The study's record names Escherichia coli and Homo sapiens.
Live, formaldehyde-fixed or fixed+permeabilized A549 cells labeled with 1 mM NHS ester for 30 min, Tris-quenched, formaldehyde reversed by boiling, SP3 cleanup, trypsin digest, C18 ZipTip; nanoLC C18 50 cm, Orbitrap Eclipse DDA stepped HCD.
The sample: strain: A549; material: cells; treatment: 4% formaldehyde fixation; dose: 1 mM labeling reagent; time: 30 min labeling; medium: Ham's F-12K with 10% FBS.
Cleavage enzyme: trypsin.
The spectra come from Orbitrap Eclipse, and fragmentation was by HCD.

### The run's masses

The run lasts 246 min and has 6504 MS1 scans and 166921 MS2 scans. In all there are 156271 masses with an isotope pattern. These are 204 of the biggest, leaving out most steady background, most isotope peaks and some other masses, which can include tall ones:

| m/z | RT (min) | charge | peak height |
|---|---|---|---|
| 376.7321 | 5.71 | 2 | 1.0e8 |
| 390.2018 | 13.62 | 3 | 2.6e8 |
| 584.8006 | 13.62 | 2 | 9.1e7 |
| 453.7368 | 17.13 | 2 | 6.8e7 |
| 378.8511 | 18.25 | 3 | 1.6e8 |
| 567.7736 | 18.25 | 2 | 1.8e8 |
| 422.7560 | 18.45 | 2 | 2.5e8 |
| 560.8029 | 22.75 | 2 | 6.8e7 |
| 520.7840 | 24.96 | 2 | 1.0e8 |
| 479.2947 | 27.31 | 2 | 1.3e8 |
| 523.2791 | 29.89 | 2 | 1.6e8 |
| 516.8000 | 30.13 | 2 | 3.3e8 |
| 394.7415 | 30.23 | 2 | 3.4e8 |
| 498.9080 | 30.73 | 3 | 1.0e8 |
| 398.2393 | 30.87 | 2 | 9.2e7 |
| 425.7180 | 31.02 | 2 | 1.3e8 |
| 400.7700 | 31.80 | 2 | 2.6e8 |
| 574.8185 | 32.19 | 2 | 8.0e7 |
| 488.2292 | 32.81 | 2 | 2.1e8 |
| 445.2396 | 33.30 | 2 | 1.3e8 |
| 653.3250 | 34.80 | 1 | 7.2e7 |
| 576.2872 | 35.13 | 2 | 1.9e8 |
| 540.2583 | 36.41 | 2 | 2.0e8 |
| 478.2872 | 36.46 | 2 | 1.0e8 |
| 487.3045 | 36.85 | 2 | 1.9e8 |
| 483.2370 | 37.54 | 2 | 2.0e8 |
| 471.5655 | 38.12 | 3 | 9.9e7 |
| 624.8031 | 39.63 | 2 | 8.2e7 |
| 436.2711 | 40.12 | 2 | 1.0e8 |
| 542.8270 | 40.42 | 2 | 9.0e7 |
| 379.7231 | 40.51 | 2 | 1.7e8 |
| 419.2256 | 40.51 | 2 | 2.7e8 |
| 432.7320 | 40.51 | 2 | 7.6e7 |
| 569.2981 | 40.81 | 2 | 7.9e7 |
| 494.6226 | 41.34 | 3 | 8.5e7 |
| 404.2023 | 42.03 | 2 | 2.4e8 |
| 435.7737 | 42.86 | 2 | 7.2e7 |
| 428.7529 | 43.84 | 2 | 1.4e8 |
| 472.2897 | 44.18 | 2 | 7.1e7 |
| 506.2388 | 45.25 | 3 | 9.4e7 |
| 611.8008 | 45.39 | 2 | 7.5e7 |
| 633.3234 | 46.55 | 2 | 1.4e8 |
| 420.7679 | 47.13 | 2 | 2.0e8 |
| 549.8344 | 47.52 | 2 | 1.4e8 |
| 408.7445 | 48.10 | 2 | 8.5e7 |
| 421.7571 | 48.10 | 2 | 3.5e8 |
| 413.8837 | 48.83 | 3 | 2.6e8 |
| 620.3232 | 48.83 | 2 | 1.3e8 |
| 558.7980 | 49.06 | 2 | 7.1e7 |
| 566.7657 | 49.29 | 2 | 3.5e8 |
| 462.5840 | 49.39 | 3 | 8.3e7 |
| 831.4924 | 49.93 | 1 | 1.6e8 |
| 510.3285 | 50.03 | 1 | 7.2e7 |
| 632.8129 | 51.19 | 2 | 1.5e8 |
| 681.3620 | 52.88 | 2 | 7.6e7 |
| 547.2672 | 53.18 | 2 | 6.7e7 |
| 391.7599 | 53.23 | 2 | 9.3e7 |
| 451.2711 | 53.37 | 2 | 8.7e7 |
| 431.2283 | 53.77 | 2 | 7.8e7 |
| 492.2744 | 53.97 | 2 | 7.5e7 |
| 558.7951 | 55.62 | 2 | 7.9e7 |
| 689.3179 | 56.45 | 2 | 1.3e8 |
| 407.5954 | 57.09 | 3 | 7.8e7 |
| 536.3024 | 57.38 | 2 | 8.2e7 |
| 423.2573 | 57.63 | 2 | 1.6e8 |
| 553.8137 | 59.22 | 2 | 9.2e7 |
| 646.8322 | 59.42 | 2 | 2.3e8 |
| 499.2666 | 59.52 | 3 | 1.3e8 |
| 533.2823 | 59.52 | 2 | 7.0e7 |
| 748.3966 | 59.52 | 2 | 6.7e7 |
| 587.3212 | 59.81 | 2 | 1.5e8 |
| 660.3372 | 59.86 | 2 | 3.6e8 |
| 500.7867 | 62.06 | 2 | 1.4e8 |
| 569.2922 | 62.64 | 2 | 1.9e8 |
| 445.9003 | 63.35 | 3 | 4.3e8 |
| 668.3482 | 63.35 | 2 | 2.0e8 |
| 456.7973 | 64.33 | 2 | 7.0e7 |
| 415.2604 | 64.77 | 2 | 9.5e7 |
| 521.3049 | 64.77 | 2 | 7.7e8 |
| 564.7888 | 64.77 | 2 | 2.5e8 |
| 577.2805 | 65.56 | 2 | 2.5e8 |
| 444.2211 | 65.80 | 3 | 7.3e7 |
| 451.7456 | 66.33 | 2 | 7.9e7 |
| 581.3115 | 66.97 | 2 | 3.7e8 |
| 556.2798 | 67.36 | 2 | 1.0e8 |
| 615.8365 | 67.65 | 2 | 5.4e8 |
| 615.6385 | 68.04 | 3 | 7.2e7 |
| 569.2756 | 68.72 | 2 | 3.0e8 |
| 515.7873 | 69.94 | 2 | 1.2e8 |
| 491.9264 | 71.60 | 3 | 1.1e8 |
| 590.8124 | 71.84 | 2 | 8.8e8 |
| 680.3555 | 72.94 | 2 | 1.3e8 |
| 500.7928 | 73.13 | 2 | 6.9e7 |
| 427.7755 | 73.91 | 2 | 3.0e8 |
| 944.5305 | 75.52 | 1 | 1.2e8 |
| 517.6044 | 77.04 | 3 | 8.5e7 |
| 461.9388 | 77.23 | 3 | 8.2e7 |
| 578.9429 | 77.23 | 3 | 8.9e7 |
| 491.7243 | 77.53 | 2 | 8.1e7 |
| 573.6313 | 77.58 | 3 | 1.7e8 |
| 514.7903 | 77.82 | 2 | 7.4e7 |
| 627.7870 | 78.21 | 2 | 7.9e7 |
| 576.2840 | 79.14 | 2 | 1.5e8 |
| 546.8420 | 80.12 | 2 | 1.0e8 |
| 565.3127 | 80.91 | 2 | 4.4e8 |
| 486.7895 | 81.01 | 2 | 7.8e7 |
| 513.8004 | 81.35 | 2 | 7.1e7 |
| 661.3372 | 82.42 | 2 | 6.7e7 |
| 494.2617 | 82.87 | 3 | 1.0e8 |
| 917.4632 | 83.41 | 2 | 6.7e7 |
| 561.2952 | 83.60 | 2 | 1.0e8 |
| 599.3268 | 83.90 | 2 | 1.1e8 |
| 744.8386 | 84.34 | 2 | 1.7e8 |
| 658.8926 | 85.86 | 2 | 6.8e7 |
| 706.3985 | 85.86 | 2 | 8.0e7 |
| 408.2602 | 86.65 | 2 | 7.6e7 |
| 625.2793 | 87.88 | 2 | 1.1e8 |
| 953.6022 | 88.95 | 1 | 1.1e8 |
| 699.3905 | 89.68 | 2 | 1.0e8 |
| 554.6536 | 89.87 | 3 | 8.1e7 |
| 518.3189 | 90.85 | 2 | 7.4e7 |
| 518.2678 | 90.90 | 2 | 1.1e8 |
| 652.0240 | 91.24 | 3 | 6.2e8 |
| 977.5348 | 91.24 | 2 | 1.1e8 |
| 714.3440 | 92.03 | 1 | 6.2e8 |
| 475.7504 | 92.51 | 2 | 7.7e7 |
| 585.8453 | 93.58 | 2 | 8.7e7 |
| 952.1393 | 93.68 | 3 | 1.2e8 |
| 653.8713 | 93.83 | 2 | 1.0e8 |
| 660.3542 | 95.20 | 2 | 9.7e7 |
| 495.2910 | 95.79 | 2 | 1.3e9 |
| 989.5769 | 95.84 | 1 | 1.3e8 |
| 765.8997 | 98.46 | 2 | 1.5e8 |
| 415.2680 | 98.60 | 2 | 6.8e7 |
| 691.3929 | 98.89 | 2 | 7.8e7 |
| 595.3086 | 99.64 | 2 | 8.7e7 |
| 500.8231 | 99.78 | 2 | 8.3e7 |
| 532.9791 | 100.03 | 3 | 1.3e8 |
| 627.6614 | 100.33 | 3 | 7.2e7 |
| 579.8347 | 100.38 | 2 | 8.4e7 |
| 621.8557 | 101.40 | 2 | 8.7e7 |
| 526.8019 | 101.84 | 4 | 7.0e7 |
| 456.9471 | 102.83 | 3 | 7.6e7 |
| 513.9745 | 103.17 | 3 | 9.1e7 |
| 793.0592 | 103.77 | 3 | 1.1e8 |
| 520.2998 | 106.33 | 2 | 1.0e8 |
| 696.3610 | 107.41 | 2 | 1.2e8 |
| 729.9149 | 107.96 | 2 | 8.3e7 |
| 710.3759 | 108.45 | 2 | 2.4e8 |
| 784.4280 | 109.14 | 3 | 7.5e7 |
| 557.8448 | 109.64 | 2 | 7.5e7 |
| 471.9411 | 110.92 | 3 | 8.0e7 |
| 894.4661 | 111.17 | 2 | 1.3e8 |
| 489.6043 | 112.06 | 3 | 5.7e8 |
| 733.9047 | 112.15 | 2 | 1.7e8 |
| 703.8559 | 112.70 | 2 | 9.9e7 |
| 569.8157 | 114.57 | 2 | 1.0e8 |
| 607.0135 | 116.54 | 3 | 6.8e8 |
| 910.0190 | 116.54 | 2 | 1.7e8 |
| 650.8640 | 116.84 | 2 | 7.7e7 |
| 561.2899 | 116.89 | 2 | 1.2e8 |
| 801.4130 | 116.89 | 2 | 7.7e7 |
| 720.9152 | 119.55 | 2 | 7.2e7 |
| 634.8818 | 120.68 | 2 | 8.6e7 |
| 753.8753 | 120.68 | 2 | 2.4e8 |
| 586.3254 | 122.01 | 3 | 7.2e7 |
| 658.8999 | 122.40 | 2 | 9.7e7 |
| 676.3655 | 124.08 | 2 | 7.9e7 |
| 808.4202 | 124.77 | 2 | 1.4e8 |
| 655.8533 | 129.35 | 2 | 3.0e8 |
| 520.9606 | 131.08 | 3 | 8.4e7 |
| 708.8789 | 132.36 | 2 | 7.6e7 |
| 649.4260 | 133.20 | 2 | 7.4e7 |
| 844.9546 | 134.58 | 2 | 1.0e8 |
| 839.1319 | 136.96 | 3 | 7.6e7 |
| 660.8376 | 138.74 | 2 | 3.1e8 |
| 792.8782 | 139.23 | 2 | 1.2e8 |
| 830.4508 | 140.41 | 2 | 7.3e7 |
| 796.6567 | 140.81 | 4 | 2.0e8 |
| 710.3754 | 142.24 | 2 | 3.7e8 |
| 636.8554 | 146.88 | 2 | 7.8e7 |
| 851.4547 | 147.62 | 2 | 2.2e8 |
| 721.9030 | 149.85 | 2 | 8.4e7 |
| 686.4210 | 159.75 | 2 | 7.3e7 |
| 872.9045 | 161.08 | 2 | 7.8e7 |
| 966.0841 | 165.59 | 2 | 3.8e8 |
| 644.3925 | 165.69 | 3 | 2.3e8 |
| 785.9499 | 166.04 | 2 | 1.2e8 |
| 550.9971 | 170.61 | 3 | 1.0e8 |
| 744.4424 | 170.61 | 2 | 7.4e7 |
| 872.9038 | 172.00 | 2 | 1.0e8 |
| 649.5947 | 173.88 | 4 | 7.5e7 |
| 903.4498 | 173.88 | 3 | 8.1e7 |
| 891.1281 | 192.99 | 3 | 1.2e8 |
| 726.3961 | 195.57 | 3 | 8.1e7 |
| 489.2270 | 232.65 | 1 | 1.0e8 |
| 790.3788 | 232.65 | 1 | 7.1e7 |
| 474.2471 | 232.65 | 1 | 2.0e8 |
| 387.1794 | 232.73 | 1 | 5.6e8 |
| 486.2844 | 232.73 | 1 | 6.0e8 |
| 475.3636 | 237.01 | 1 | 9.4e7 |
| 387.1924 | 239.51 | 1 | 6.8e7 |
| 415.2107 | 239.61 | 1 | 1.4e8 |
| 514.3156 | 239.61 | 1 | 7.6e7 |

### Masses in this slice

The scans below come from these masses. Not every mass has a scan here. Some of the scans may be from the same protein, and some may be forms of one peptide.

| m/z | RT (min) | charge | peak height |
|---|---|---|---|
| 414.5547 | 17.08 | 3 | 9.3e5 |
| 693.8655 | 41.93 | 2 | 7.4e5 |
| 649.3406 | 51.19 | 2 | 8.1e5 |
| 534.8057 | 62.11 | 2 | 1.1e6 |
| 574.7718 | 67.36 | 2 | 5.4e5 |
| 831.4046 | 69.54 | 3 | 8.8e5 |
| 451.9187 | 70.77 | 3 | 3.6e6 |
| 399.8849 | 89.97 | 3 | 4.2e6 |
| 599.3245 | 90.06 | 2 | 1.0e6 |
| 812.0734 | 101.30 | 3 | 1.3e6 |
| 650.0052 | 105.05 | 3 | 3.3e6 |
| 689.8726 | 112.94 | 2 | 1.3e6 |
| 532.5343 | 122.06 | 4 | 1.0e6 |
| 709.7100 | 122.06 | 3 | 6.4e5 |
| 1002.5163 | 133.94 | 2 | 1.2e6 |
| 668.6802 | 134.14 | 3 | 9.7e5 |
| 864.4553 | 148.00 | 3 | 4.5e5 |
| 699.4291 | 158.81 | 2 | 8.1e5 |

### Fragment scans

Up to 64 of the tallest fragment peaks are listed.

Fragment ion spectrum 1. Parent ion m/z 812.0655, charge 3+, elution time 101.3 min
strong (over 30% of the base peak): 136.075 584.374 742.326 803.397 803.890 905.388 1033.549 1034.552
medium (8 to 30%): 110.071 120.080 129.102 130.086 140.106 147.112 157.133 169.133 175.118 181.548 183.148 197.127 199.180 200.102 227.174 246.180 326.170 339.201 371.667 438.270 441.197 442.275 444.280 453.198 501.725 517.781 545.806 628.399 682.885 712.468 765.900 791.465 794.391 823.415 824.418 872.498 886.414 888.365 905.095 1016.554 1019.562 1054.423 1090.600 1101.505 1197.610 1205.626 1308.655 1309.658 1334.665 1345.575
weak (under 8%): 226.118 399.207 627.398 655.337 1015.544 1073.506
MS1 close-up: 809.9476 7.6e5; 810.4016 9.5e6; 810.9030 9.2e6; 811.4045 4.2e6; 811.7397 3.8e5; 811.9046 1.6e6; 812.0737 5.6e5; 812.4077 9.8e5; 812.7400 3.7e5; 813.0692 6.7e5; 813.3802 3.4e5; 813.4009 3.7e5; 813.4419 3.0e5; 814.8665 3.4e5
Marked peaks: none made
Possible sequences: no confident match

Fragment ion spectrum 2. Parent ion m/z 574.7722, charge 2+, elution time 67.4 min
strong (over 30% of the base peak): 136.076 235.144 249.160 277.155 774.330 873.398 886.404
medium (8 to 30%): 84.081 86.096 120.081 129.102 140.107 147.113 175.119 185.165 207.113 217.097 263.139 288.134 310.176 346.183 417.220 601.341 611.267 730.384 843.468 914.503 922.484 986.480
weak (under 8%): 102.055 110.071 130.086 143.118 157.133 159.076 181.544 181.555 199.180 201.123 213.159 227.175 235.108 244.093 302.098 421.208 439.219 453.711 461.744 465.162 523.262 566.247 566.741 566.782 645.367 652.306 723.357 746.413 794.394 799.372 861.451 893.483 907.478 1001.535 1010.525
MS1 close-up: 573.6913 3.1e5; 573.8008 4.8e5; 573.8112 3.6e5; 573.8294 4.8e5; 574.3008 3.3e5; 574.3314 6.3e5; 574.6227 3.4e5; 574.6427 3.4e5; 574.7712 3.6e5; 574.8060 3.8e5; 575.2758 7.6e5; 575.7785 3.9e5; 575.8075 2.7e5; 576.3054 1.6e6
Marked peaks: {"y1 +R": 175.12, "y4 +QYG": 523.26, "y5 +E": 652.31, "y6 +F": 799.37, "y7 +S": 886.40, "b2 +YV": 263.14, "a2": 235.14, "E immonium": 102.06, "F immonium": 120.08, "Y immonium": 136.08}
Possible sequences: {"YVSFEQYGR": "99%"}

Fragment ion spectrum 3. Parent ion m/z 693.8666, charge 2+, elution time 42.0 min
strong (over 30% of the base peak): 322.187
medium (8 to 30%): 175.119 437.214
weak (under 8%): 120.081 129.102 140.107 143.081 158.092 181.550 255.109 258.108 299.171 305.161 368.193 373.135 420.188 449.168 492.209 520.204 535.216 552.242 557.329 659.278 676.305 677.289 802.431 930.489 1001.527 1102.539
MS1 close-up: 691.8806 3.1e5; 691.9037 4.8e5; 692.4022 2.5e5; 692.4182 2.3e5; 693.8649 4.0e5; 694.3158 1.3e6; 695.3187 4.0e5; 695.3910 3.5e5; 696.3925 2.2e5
Marked peaks: {"y4": 557.33, "y7 +SAS": 802.43, "y9 +GA": 930.49, "y10 +A": 1001.53, "y1-18": 129.10, "b4-18": 255.11, "b5-18": 368.19, "a3": 158.09}
Possible sequences: {"GAGSIAGASASPK[+56.0262]EK": "35%"}

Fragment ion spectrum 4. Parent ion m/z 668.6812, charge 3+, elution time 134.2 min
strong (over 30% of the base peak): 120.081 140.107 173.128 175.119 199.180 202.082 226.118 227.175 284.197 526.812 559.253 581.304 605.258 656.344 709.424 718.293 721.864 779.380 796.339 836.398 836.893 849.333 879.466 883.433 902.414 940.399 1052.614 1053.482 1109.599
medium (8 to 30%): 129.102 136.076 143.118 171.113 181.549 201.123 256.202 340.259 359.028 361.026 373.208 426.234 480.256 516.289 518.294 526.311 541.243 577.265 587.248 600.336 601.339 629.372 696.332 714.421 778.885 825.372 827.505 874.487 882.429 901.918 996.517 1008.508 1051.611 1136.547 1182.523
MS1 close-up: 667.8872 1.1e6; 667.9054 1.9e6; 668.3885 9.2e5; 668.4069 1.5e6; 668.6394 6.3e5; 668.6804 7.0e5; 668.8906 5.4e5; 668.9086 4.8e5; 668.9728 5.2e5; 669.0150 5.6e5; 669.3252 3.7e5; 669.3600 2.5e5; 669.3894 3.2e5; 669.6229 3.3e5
Marked peaks: {"y1 +R": 175.12, "y4 +GTF": 480.26, "y5 +T": 581.30, "y6 +D": 696.33, "y7 +E": 825.37, "y8 +D": 940.40, "y9 +L": 1053.48, "y10 +E": 1182.52, "b2 +K[+56.0262]V": 284.20, "b7": 709.42, "a2": 256.20, "F immonium": 120.08}
Possible sequences: {"K[+56.0262]VPGVTAIELDEDTGTFR": "85%"}

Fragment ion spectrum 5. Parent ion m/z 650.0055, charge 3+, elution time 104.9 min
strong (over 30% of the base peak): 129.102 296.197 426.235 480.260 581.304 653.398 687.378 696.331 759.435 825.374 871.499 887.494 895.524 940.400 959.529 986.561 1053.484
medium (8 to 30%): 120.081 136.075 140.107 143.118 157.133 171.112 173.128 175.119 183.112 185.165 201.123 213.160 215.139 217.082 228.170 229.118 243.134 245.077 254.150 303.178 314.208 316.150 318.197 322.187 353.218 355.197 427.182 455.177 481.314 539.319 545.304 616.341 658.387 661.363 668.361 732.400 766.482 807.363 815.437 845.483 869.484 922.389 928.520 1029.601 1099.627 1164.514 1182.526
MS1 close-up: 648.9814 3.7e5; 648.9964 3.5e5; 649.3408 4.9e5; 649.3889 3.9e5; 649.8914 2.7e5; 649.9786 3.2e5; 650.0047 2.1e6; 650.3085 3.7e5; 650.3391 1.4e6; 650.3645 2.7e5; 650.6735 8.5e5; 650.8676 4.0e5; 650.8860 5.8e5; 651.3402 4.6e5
Compared with scan 4, this peptide measures about 56.03 Da lighter. Shared peaks include scan 4's y1, y4, y5, y6, y7, y8, y9 and y10. Shifted by that mass: scan 4's b2 to 228.17, b7 to 653.40.
Marked peaks: {"y1 +R": 175.12, "y2 +F": 322.19, "y4 +GT": 480.26, "y5 +T": 581.30, "y6 +D": 696.33, "y7 +E": 825.37, "y8 +D": 940.40, "y9 +L": 1053.48, "y10 +E": 1182.53, "b2 +KV": 228.17, "b5 +PGV": 481.31, "b7 +TA": 653.40, "b8 +I": 766.48, "b9 +E": 895.52, "y7-18": 807.36, "y8-18": 922.39, "y10-18": 1164.51, "b4-17^2": 183.11, "b7-18^2": 318.20, "internal-VT-28": 173.13, "internal-VT": 201.12, "internal-IE-28": 215.14, "internal-DT": 217.08, "internal-LD": 229.12, "internal-IE": 243.13, "internal-DE": 245.08, "internal-VPG": 254.15, "internal-VPGV": 353.22, "internal-PGVT": 355.20, "internal-PGVTA": 426.24, "internal-PGVTAI": 539.32, "F immonium": 120.08}
Possible sequences: {"KVPGVTAIELDEDTGTFR": "99%"}

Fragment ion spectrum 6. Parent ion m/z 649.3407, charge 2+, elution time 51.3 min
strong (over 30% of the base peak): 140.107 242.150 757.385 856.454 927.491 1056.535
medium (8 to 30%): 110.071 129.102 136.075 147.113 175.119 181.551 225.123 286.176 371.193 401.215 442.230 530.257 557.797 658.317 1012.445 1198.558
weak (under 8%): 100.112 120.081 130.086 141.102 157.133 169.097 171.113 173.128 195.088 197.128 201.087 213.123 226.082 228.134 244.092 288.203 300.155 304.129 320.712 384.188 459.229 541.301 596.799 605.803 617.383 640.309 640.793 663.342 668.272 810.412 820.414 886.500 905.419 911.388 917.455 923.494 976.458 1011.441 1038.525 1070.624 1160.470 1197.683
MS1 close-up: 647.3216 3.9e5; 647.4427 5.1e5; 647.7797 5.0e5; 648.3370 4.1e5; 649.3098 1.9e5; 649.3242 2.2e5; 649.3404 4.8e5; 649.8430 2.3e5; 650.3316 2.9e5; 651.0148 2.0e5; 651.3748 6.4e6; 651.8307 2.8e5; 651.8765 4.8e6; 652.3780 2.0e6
Marked peaks: {"y1 +R": 175.12, "y3 +PE": 401.22, "y4 +E": 530.26, "y5 +Q": 658.32, "y6 +V": 757.39, "y7 +V": 856.45, "y8 +A": 927.49, "y9 +E": 1056.54, "b2 +GK[+56.0262]": 242.15, "b3 +E": 371.19, "b4 +A": 442.23, "b5 +V": 541.30, "y3-17": 384.19, "y5-18": 640.31, "y9-18": 1038.53, "b2-17": 225.12, "internal-AV": 171.11, "internal-EA": 201.09, "internal-VQ": 228.13, "internal-EAV": 300.16}
Possible sequences: {"GK[+56.0262]EAVVQEPER": "90%"}

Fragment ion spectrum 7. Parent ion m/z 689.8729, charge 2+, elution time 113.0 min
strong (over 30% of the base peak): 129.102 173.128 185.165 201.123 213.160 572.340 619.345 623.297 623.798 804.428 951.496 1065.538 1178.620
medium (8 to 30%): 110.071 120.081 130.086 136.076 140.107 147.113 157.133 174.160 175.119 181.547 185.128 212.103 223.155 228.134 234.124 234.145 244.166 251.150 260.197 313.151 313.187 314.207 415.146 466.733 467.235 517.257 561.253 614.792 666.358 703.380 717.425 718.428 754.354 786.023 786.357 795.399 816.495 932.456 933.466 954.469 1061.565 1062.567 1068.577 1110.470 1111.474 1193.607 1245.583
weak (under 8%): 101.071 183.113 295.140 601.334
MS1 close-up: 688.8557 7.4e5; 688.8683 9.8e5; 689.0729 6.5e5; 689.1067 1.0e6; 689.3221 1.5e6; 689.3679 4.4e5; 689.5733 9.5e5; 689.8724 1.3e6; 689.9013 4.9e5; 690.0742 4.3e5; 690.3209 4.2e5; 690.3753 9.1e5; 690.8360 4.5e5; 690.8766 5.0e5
Marked peaks: {"y1 +K": 147.11, "y2 +I": 260.20, "y5 +PNT": 572.34, "y6 +M": 703.38, "y7 +T": 804.43, "y8 +F": 951.50, "y9 +N": 1065.54, "y10 +I": 1178.62, "b2 +TV": 201.12, "b3 +I": 314.21, "y1-18": 129.10, "y1-17": 130.09, "b2-18": 183.11, "a2": 173.13, "internal-PNT-18": 295.14, "internal-PNT": 313.15, "F immonium": 120.08}
Possible sequences: {"TVINFTMPNTIK": "99%"}

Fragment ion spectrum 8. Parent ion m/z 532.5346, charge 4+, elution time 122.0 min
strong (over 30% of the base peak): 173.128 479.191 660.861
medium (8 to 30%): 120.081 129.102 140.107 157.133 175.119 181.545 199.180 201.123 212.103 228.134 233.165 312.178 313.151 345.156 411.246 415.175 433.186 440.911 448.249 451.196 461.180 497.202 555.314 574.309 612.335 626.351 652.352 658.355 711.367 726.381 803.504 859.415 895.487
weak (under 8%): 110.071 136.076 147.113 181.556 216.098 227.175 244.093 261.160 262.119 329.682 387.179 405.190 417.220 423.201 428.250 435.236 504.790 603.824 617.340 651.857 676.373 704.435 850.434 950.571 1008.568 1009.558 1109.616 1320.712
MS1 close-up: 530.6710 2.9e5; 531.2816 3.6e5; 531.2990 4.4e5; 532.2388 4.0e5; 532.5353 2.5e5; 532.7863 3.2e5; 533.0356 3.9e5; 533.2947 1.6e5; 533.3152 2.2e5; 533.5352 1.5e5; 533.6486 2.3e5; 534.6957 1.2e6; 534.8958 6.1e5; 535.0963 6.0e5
Relative to scan 7, this peptide measures about 748.38 Da heavier. The peaks in common include that scan's b2. Moved by the same mass: scan 7's y1 to 895.49 (y6 here), y2 to 1008.57 (y7 here), y5 to 1320.71 (y10 here).
Marked peaks: {"y1 +R": 175.12, "y2 +H": 312.18, "y3 +V": 411.25, "y4 +Y": 574.31, "y5 +H": 711.37, "y6 +K[+56.0262]": 895.49, "y6^2": 448.25, "y7 +I": 1008.57, "y7^2": 504.79, "y8 +T": 1109.62, "y8^2": 555.31, "y9^2 +N": 612.34, "y10 +P": 1320.71, "y10^2": 660.86, "y10^3": 440.91, "y11^2 +M": 726.38, "y13^2 +FT": 850.43, "b2 +TV": 201.12, "b4 +IN": 428.25, "b6 +FT": 676.37, "y9-17^2": 603.82, "y10-18^2": 651.86, "y10-17^2": 652.35, "b6-18": 658.36, "a2": 173.13, "internal-PN": 212.10, "internal-NT": 216.10, "internal-IN": 228.13, "internal-NF": 262.12, "internal-PNT": 313.15, "H immonium": 110.07, "F immonium": 120.08, "Y immonium": 136.08}
Possible sequences: {"TVINFTMPNTIK[+56.0262]HYVHR": "90%"}

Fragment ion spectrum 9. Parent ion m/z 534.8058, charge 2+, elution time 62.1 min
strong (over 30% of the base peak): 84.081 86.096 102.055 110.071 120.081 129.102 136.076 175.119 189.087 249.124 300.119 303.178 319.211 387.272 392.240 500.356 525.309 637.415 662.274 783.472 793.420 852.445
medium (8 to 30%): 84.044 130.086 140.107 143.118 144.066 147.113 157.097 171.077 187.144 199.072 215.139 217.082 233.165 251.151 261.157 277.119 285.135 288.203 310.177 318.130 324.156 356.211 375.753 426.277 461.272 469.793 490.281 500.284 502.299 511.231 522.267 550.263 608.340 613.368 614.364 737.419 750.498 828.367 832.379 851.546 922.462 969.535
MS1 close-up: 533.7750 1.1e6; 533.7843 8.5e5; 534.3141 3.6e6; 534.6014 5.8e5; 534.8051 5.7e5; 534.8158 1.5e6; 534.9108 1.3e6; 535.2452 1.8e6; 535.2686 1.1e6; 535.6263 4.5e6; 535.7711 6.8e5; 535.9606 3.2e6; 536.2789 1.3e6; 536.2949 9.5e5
Marked peaks: {"y1 +R": 175.12, "y2 +I": 288.20, "y3 +V": 387.27, "y4 +D": 502.30, "y6 +PK[+56.0262]": 783.47, "y6^2": 392.24, "y8 +GE": 969.54, "b2 +VG": 157.10, "a2": 129.10, "E-18 immonium": 84.04, "L/I immonium": 86.10, "E immonium": 102.06}
Possible sequences: {"VGEPK[+56.0262]DVIR": "90%"}

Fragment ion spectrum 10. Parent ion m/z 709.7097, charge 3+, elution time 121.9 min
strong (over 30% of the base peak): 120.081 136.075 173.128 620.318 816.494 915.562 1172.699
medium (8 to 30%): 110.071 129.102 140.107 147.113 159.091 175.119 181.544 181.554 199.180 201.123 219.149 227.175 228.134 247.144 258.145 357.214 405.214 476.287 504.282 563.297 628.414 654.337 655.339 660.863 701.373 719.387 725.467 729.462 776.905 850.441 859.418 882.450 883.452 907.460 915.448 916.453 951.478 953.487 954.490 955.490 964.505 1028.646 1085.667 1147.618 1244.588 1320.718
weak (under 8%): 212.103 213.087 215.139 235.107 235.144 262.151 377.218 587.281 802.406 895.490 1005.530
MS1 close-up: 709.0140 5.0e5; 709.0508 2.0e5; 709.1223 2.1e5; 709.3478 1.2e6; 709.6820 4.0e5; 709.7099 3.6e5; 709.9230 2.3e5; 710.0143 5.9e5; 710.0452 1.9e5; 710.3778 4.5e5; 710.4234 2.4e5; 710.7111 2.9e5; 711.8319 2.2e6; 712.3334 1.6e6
Marked peaks: {"y1 +R": 175.12, "y6": 895.49, "y10": 1320.72, "y10^2": 660.86, "y12^2 +TM": 776.91, "y13^2 +F": 850.44, "y14^2 +N": 907.46, "b2 +TV": 201.12, "y15-17^2": 955.49, "a2": 173.13, "H immonium": 110.07, "F immonium": 120.08, "Y immonium": 136.08}
Possible sequences: {"TVINFTMPNTIK[+56.0262]HYVHR": "35%"}

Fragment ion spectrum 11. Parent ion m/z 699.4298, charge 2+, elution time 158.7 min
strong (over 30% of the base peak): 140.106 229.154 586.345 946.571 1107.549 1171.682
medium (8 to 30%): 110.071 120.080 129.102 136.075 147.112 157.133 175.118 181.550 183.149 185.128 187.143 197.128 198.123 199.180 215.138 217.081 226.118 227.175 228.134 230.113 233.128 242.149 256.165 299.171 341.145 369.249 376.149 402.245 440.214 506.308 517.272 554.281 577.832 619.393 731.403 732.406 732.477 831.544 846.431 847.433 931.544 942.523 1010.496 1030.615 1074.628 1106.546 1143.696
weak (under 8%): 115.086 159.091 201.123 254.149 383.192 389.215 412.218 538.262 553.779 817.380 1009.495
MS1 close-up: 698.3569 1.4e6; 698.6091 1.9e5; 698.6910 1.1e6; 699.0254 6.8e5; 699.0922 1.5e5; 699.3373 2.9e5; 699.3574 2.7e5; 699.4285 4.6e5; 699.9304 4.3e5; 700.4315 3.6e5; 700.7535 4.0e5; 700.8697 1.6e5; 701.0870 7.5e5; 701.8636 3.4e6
Marked peaks: {"y1 +R": 175.12, "y3 +K[+56.0262]F": 506.31, "y4 +L": 619.39, "y5 +I": 732.48, "y6 +V": 831.54, "y7 +D": 946.57, "y8 +Q": 1074.63, "y9 +P": 1171.68, "y9^2": 586.35, "b2 +IL": 227.18, "y9-17^2": 577.83, "a2": 199.18, "internal-PQD": 341.15, "internal-PQDV": 440.21, "F immonium": 120.08}
Possible sequences: {"ILPQDVILK[+56.0262]FR": "90%"}

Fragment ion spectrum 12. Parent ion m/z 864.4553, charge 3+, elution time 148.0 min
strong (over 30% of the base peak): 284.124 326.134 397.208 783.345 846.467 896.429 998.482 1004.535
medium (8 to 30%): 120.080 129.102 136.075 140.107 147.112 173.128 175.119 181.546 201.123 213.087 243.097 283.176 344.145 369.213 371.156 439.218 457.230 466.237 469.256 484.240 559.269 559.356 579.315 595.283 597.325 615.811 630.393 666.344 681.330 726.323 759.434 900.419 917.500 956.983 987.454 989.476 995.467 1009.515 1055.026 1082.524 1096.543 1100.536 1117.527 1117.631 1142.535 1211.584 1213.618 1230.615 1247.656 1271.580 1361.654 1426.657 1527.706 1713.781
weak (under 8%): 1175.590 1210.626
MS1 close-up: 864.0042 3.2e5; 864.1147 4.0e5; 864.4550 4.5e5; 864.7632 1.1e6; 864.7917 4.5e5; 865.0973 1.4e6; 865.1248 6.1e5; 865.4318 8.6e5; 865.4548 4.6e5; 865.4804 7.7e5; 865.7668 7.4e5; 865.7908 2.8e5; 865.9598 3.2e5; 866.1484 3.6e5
Marked peaks: {"y1 +R": 175.12, "y4 +TVK[+56.0262]": 559.36, "y5 +A": 630.39, "y6 +E": 759.43, "y7 +S": 846.47, "y8 +A": 917.50, "y9 +S": 1004.54, "b8": 989.48, "b9 +Q": 1117.53, "b9^2": 559.27, "b10 +L": 1230.62, "b10^2": 615.81, "b11 +M": 1361.65, "b11^2": 681.33, "F immonium": 120.08, "Y immonium": 136.08}
Possible sequences: {"IFYHPETTQLMILSASEATVK[+56.0262]R": "90%"}

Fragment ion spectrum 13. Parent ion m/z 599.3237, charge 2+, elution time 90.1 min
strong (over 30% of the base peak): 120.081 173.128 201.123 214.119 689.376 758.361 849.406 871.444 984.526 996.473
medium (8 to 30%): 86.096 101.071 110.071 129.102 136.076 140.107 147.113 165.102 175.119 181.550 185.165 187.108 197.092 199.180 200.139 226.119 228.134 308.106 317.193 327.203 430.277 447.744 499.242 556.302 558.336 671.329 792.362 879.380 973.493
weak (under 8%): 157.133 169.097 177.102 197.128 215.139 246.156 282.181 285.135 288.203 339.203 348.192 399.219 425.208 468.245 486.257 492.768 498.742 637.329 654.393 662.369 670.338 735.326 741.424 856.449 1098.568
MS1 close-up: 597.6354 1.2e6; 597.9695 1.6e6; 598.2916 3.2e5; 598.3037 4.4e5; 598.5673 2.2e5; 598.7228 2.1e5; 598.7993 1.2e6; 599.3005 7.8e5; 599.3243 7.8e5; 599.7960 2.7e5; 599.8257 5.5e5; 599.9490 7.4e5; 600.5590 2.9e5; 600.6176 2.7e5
Marked peaks: {"y1 +R": 175.12, "y2 +L": 288.20, "y4 +MH": 556.30, "y5 +D": 671.33, "y6 +S": 758.36, "y7 +L": 871.44, "y8 +I": 984.53, "y8^2": 492.77, "y9 +N": 1098.57, "b2 +VN": 214.12, "b3 +I": 327.20, "b2-17": 197.09, "L/I immonium": 86.10, "H immonium": 110.07}
Possible sequences: {"VNILSDMHLR": "99%"}
Probable co-eluting peptide: TVFC[+57.0215]MQLAAR [z=2] - b2 201.12, y2 246.16, y3 317.19, b3 348.19, y4 430.28, y5 558.34, y6 689.38, y7 849.41, y8 996.47

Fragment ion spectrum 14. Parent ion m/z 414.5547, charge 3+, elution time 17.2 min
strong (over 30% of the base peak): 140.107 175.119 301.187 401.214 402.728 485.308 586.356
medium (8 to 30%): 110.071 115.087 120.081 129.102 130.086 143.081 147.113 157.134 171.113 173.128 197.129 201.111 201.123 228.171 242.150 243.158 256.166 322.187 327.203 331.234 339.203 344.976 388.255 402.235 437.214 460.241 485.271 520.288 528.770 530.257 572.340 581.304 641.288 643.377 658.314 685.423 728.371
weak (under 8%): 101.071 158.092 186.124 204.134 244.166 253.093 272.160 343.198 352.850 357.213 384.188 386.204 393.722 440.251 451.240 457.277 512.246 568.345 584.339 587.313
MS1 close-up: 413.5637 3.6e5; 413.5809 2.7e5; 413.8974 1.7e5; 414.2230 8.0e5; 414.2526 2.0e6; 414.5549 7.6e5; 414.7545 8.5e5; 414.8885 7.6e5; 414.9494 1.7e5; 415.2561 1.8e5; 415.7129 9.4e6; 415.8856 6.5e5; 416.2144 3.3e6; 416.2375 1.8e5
Against scan 6, this peptide measures about 56.02 Da lighter. The peaks in common include scan 6's y1, y3, y4 and y5. Shifted by that mass: scan 6's b2 to 186.12, b4 to 386.20, b5 to 485.27.
Marked peaks: {"y1 +R": 175.12, "y3 +PE": 401.21, "y3^2": 201.11, "y4 +E": 530.26, "y5 +Q": 658.31, "y9^2": 528.77, "y9^3": 352.85, "b2 +GK": 186.12, "b4 +EA": 386.20, "b5 +V": 485.27, "b6 +V": 584.34, "y1-17": 158.09, "y3-17": 384.19, "y4-18": 512.25, "y5-17": 641.29, "a5": 457.28, "Q immonium": 101.07}
Possible sequences: {"GKEAVVQEPER": "99%"}
Probable co-eluting peptide: AALAEKPK [z=2] - b2 143.08, y1 147.11, y2 244.17, b3 256.17, b4 327.20, y5 572.34, y6 685.42

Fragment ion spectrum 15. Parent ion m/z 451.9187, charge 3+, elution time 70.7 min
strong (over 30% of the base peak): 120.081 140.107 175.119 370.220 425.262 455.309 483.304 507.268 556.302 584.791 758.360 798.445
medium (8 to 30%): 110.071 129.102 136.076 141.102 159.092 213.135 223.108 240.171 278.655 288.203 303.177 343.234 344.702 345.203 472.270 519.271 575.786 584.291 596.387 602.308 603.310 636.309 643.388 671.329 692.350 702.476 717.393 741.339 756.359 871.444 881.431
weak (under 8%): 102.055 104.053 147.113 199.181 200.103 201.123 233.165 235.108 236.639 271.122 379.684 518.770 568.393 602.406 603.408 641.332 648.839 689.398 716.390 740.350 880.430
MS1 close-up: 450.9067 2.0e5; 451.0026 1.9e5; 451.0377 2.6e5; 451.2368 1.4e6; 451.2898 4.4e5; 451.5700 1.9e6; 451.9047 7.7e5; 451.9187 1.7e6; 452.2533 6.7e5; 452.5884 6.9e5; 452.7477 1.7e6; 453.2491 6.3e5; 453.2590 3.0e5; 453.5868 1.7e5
Against scan 13, this peptide measures about 156.10 Da heavier. The peaks in common include that scan's y1, y2, y4, y5, y6 and y7. Shifted by that mass: that scan's b2 to 370.22 (b3 here), b3 to 483.30 (b4 here).
Marked peaks: {"y1 +R": 175.12, "y2 +L": 288.20, "y3 +H": 425.26, "y3^2": 213.14, "y4 +M": 556.30, "y4^2": 278.66, "y5 +D": 671.33, "y6 +S": 758.36, "y6^2": 379.68, "y7 +L": 871.44, "b3 +RVN": 370.22, "b4 +I": 483.30, "b5 +L": 596.39, "b7 +SD": 798.45, "y6-18": 740.35, "y6-17": 741.34, "b2-17^2": 120.08, "a4": 455.31, "a5": 568.39, "internal-LS": 201.12, "M immonium": 104.05, "H immonium": 110.07}
Possible sequences: {"RVNILSDMHLR": "99%"}

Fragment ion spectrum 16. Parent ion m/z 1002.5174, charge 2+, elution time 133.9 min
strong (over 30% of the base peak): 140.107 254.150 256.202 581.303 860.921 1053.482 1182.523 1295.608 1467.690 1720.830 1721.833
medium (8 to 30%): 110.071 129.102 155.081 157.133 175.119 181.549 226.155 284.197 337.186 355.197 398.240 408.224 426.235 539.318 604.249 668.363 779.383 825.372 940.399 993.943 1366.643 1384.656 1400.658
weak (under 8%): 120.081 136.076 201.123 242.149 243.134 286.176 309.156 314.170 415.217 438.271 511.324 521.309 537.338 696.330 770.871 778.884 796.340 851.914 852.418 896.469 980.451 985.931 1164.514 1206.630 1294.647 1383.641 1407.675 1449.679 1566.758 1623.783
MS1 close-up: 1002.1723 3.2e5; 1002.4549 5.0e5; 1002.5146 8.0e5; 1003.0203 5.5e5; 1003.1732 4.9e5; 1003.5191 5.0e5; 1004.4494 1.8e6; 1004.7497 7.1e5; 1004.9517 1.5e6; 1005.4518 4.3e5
The same neutral mass as scan 4, in a different charge state and at about the same time. Shared peaks include that scan's b2, y1, y5, y6, y7, y8, y9 and y10.
Marked peaks: {"y1 +R": 175.12, "y5": 581.30, "y6 +D": 696.33, "y7 +E": 825.37, "y8 +D": 940.40, "y9 +L": 1053.48, "y10 +E": 1182.52, "y11 +I": 1295.61, "y12 +A": 1366.64, "y13 +T": 1467.69, "y14 +V": 1566.76, "y15 +G": 1623.78, "y16 +P": 1720.83, "y16^2": 860.92, "b2 +K[+56.0262]V": 284.20, "b4 +PG": 438.27, "b5 +V": 537.34, "y10-18": 1164.51, "y13-18": 1449.68, "y16-18^2": 851.91, "a1": 157.13, "a2": 256.20, "internal-PG": 155.08, "internal-VT": 201.12, "internal-IE": 243.13, "internal-VPG": 254.15, "internal-TAI": 286.18, "internal-AIE": 314.17, "internal-PGVT": 355.20, "internal-TAIE": 415.22, "internal-PGVTA": 426.24, "internal-PGVTAI": 539.32, "F immonium": 120.08, "y16-18^2 M+1": 852.42, "y16 M+1": 1721.83}
Possible sequences: {"K[+56.0262]VPGVTAIELDEDTGTFR": "90%"}

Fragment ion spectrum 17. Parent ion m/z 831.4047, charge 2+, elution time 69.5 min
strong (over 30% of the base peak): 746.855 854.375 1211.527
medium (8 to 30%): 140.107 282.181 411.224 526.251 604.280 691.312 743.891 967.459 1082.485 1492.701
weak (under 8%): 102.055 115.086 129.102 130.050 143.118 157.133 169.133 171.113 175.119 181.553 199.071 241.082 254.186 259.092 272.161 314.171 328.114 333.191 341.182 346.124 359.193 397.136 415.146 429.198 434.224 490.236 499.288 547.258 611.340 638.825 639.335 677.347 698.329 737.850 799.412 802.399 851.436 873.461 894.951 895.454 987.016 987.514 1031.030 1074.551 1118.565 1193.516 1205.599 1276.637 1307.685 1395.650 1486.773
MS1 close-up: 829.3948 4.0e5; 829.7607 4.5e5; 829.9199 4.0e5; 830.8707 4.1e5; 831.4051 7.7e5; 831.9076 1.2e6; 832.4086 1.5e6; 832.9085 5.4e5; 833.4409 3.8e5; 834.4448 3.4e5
Marked peaks: none made
Possible sequences: unassigned

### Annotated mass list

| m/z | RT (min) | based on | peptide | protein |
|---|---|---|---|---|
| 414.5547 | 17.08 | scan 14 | GKEAVVQEPER | DDX27 |
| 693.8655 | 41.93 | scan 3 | GAGSIAGASASPK[+56.0262]EK (only a guess) | DSP, if the peptide is right |
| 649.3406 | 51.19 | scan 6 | GK[+56.0262]EAVVQEPER | DDX27 |
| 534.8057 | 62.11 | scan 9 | VGEPK[+56.0262]DVIR | CKAP5 |
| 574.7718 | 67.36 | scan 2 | YVSFEQYGR | FBXO17 |
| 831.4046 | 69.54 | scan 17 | unknown | - |
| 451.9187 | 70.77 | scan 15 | RVNILSDMHLR | FXR1 |
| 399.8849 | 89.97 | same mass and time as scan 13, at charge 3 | VNILSDMHLR | FXR1 |
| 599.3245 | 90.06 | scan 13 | VNILSDMHLR | FXR1 |
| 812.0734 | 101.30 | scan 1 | unknown | - |
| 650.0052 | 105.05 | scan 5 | KVPGVTAIELDEDTGTFR | FXR1 |
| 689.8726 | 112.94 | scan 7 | TVINFTMPNTIK | DDX27 |
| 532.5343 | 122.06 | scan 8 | TVINFTMPNTIK[+56.0262]HYVHR | DDX27 |
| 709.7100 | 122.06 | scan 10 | TVINFTMPNTIK[+56.0262]HYVHR (only a guess) | DDX27, if the peptide is right |
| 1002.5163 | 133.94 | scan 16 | K[+56.0262]VPGVTAIELDEDTGTFR | FXR1 |
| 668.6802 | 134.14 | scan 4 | K[+56.0262]VPGVTAIELDEDTGTFR | FXR1 |
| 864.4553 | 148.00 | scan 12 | IFYHPETTQLMILSASEATVK[+56.0262]R | FXR1 |
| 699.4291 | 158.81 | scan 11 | ILPQDVILK[+56.0262]FR | DDX27 |

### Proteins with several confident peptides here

- Scans 4, 5, 12, 13, 15 and 16: 4 peptides of RNA-binding protein FXR1 (FXR1, P51114). These scans cover residues 159-190 and 246-263 of its 621 residues.
- Scans 6, 7, 8, 11 and 14: 4 peptides of Probable ATP-dependent RNA helicase DDX27 (DDX27, Q96GQ7). These scans cover residues 503-519, 559-569 and 609-619 of its 765 residues. Scan 10 may belong here too.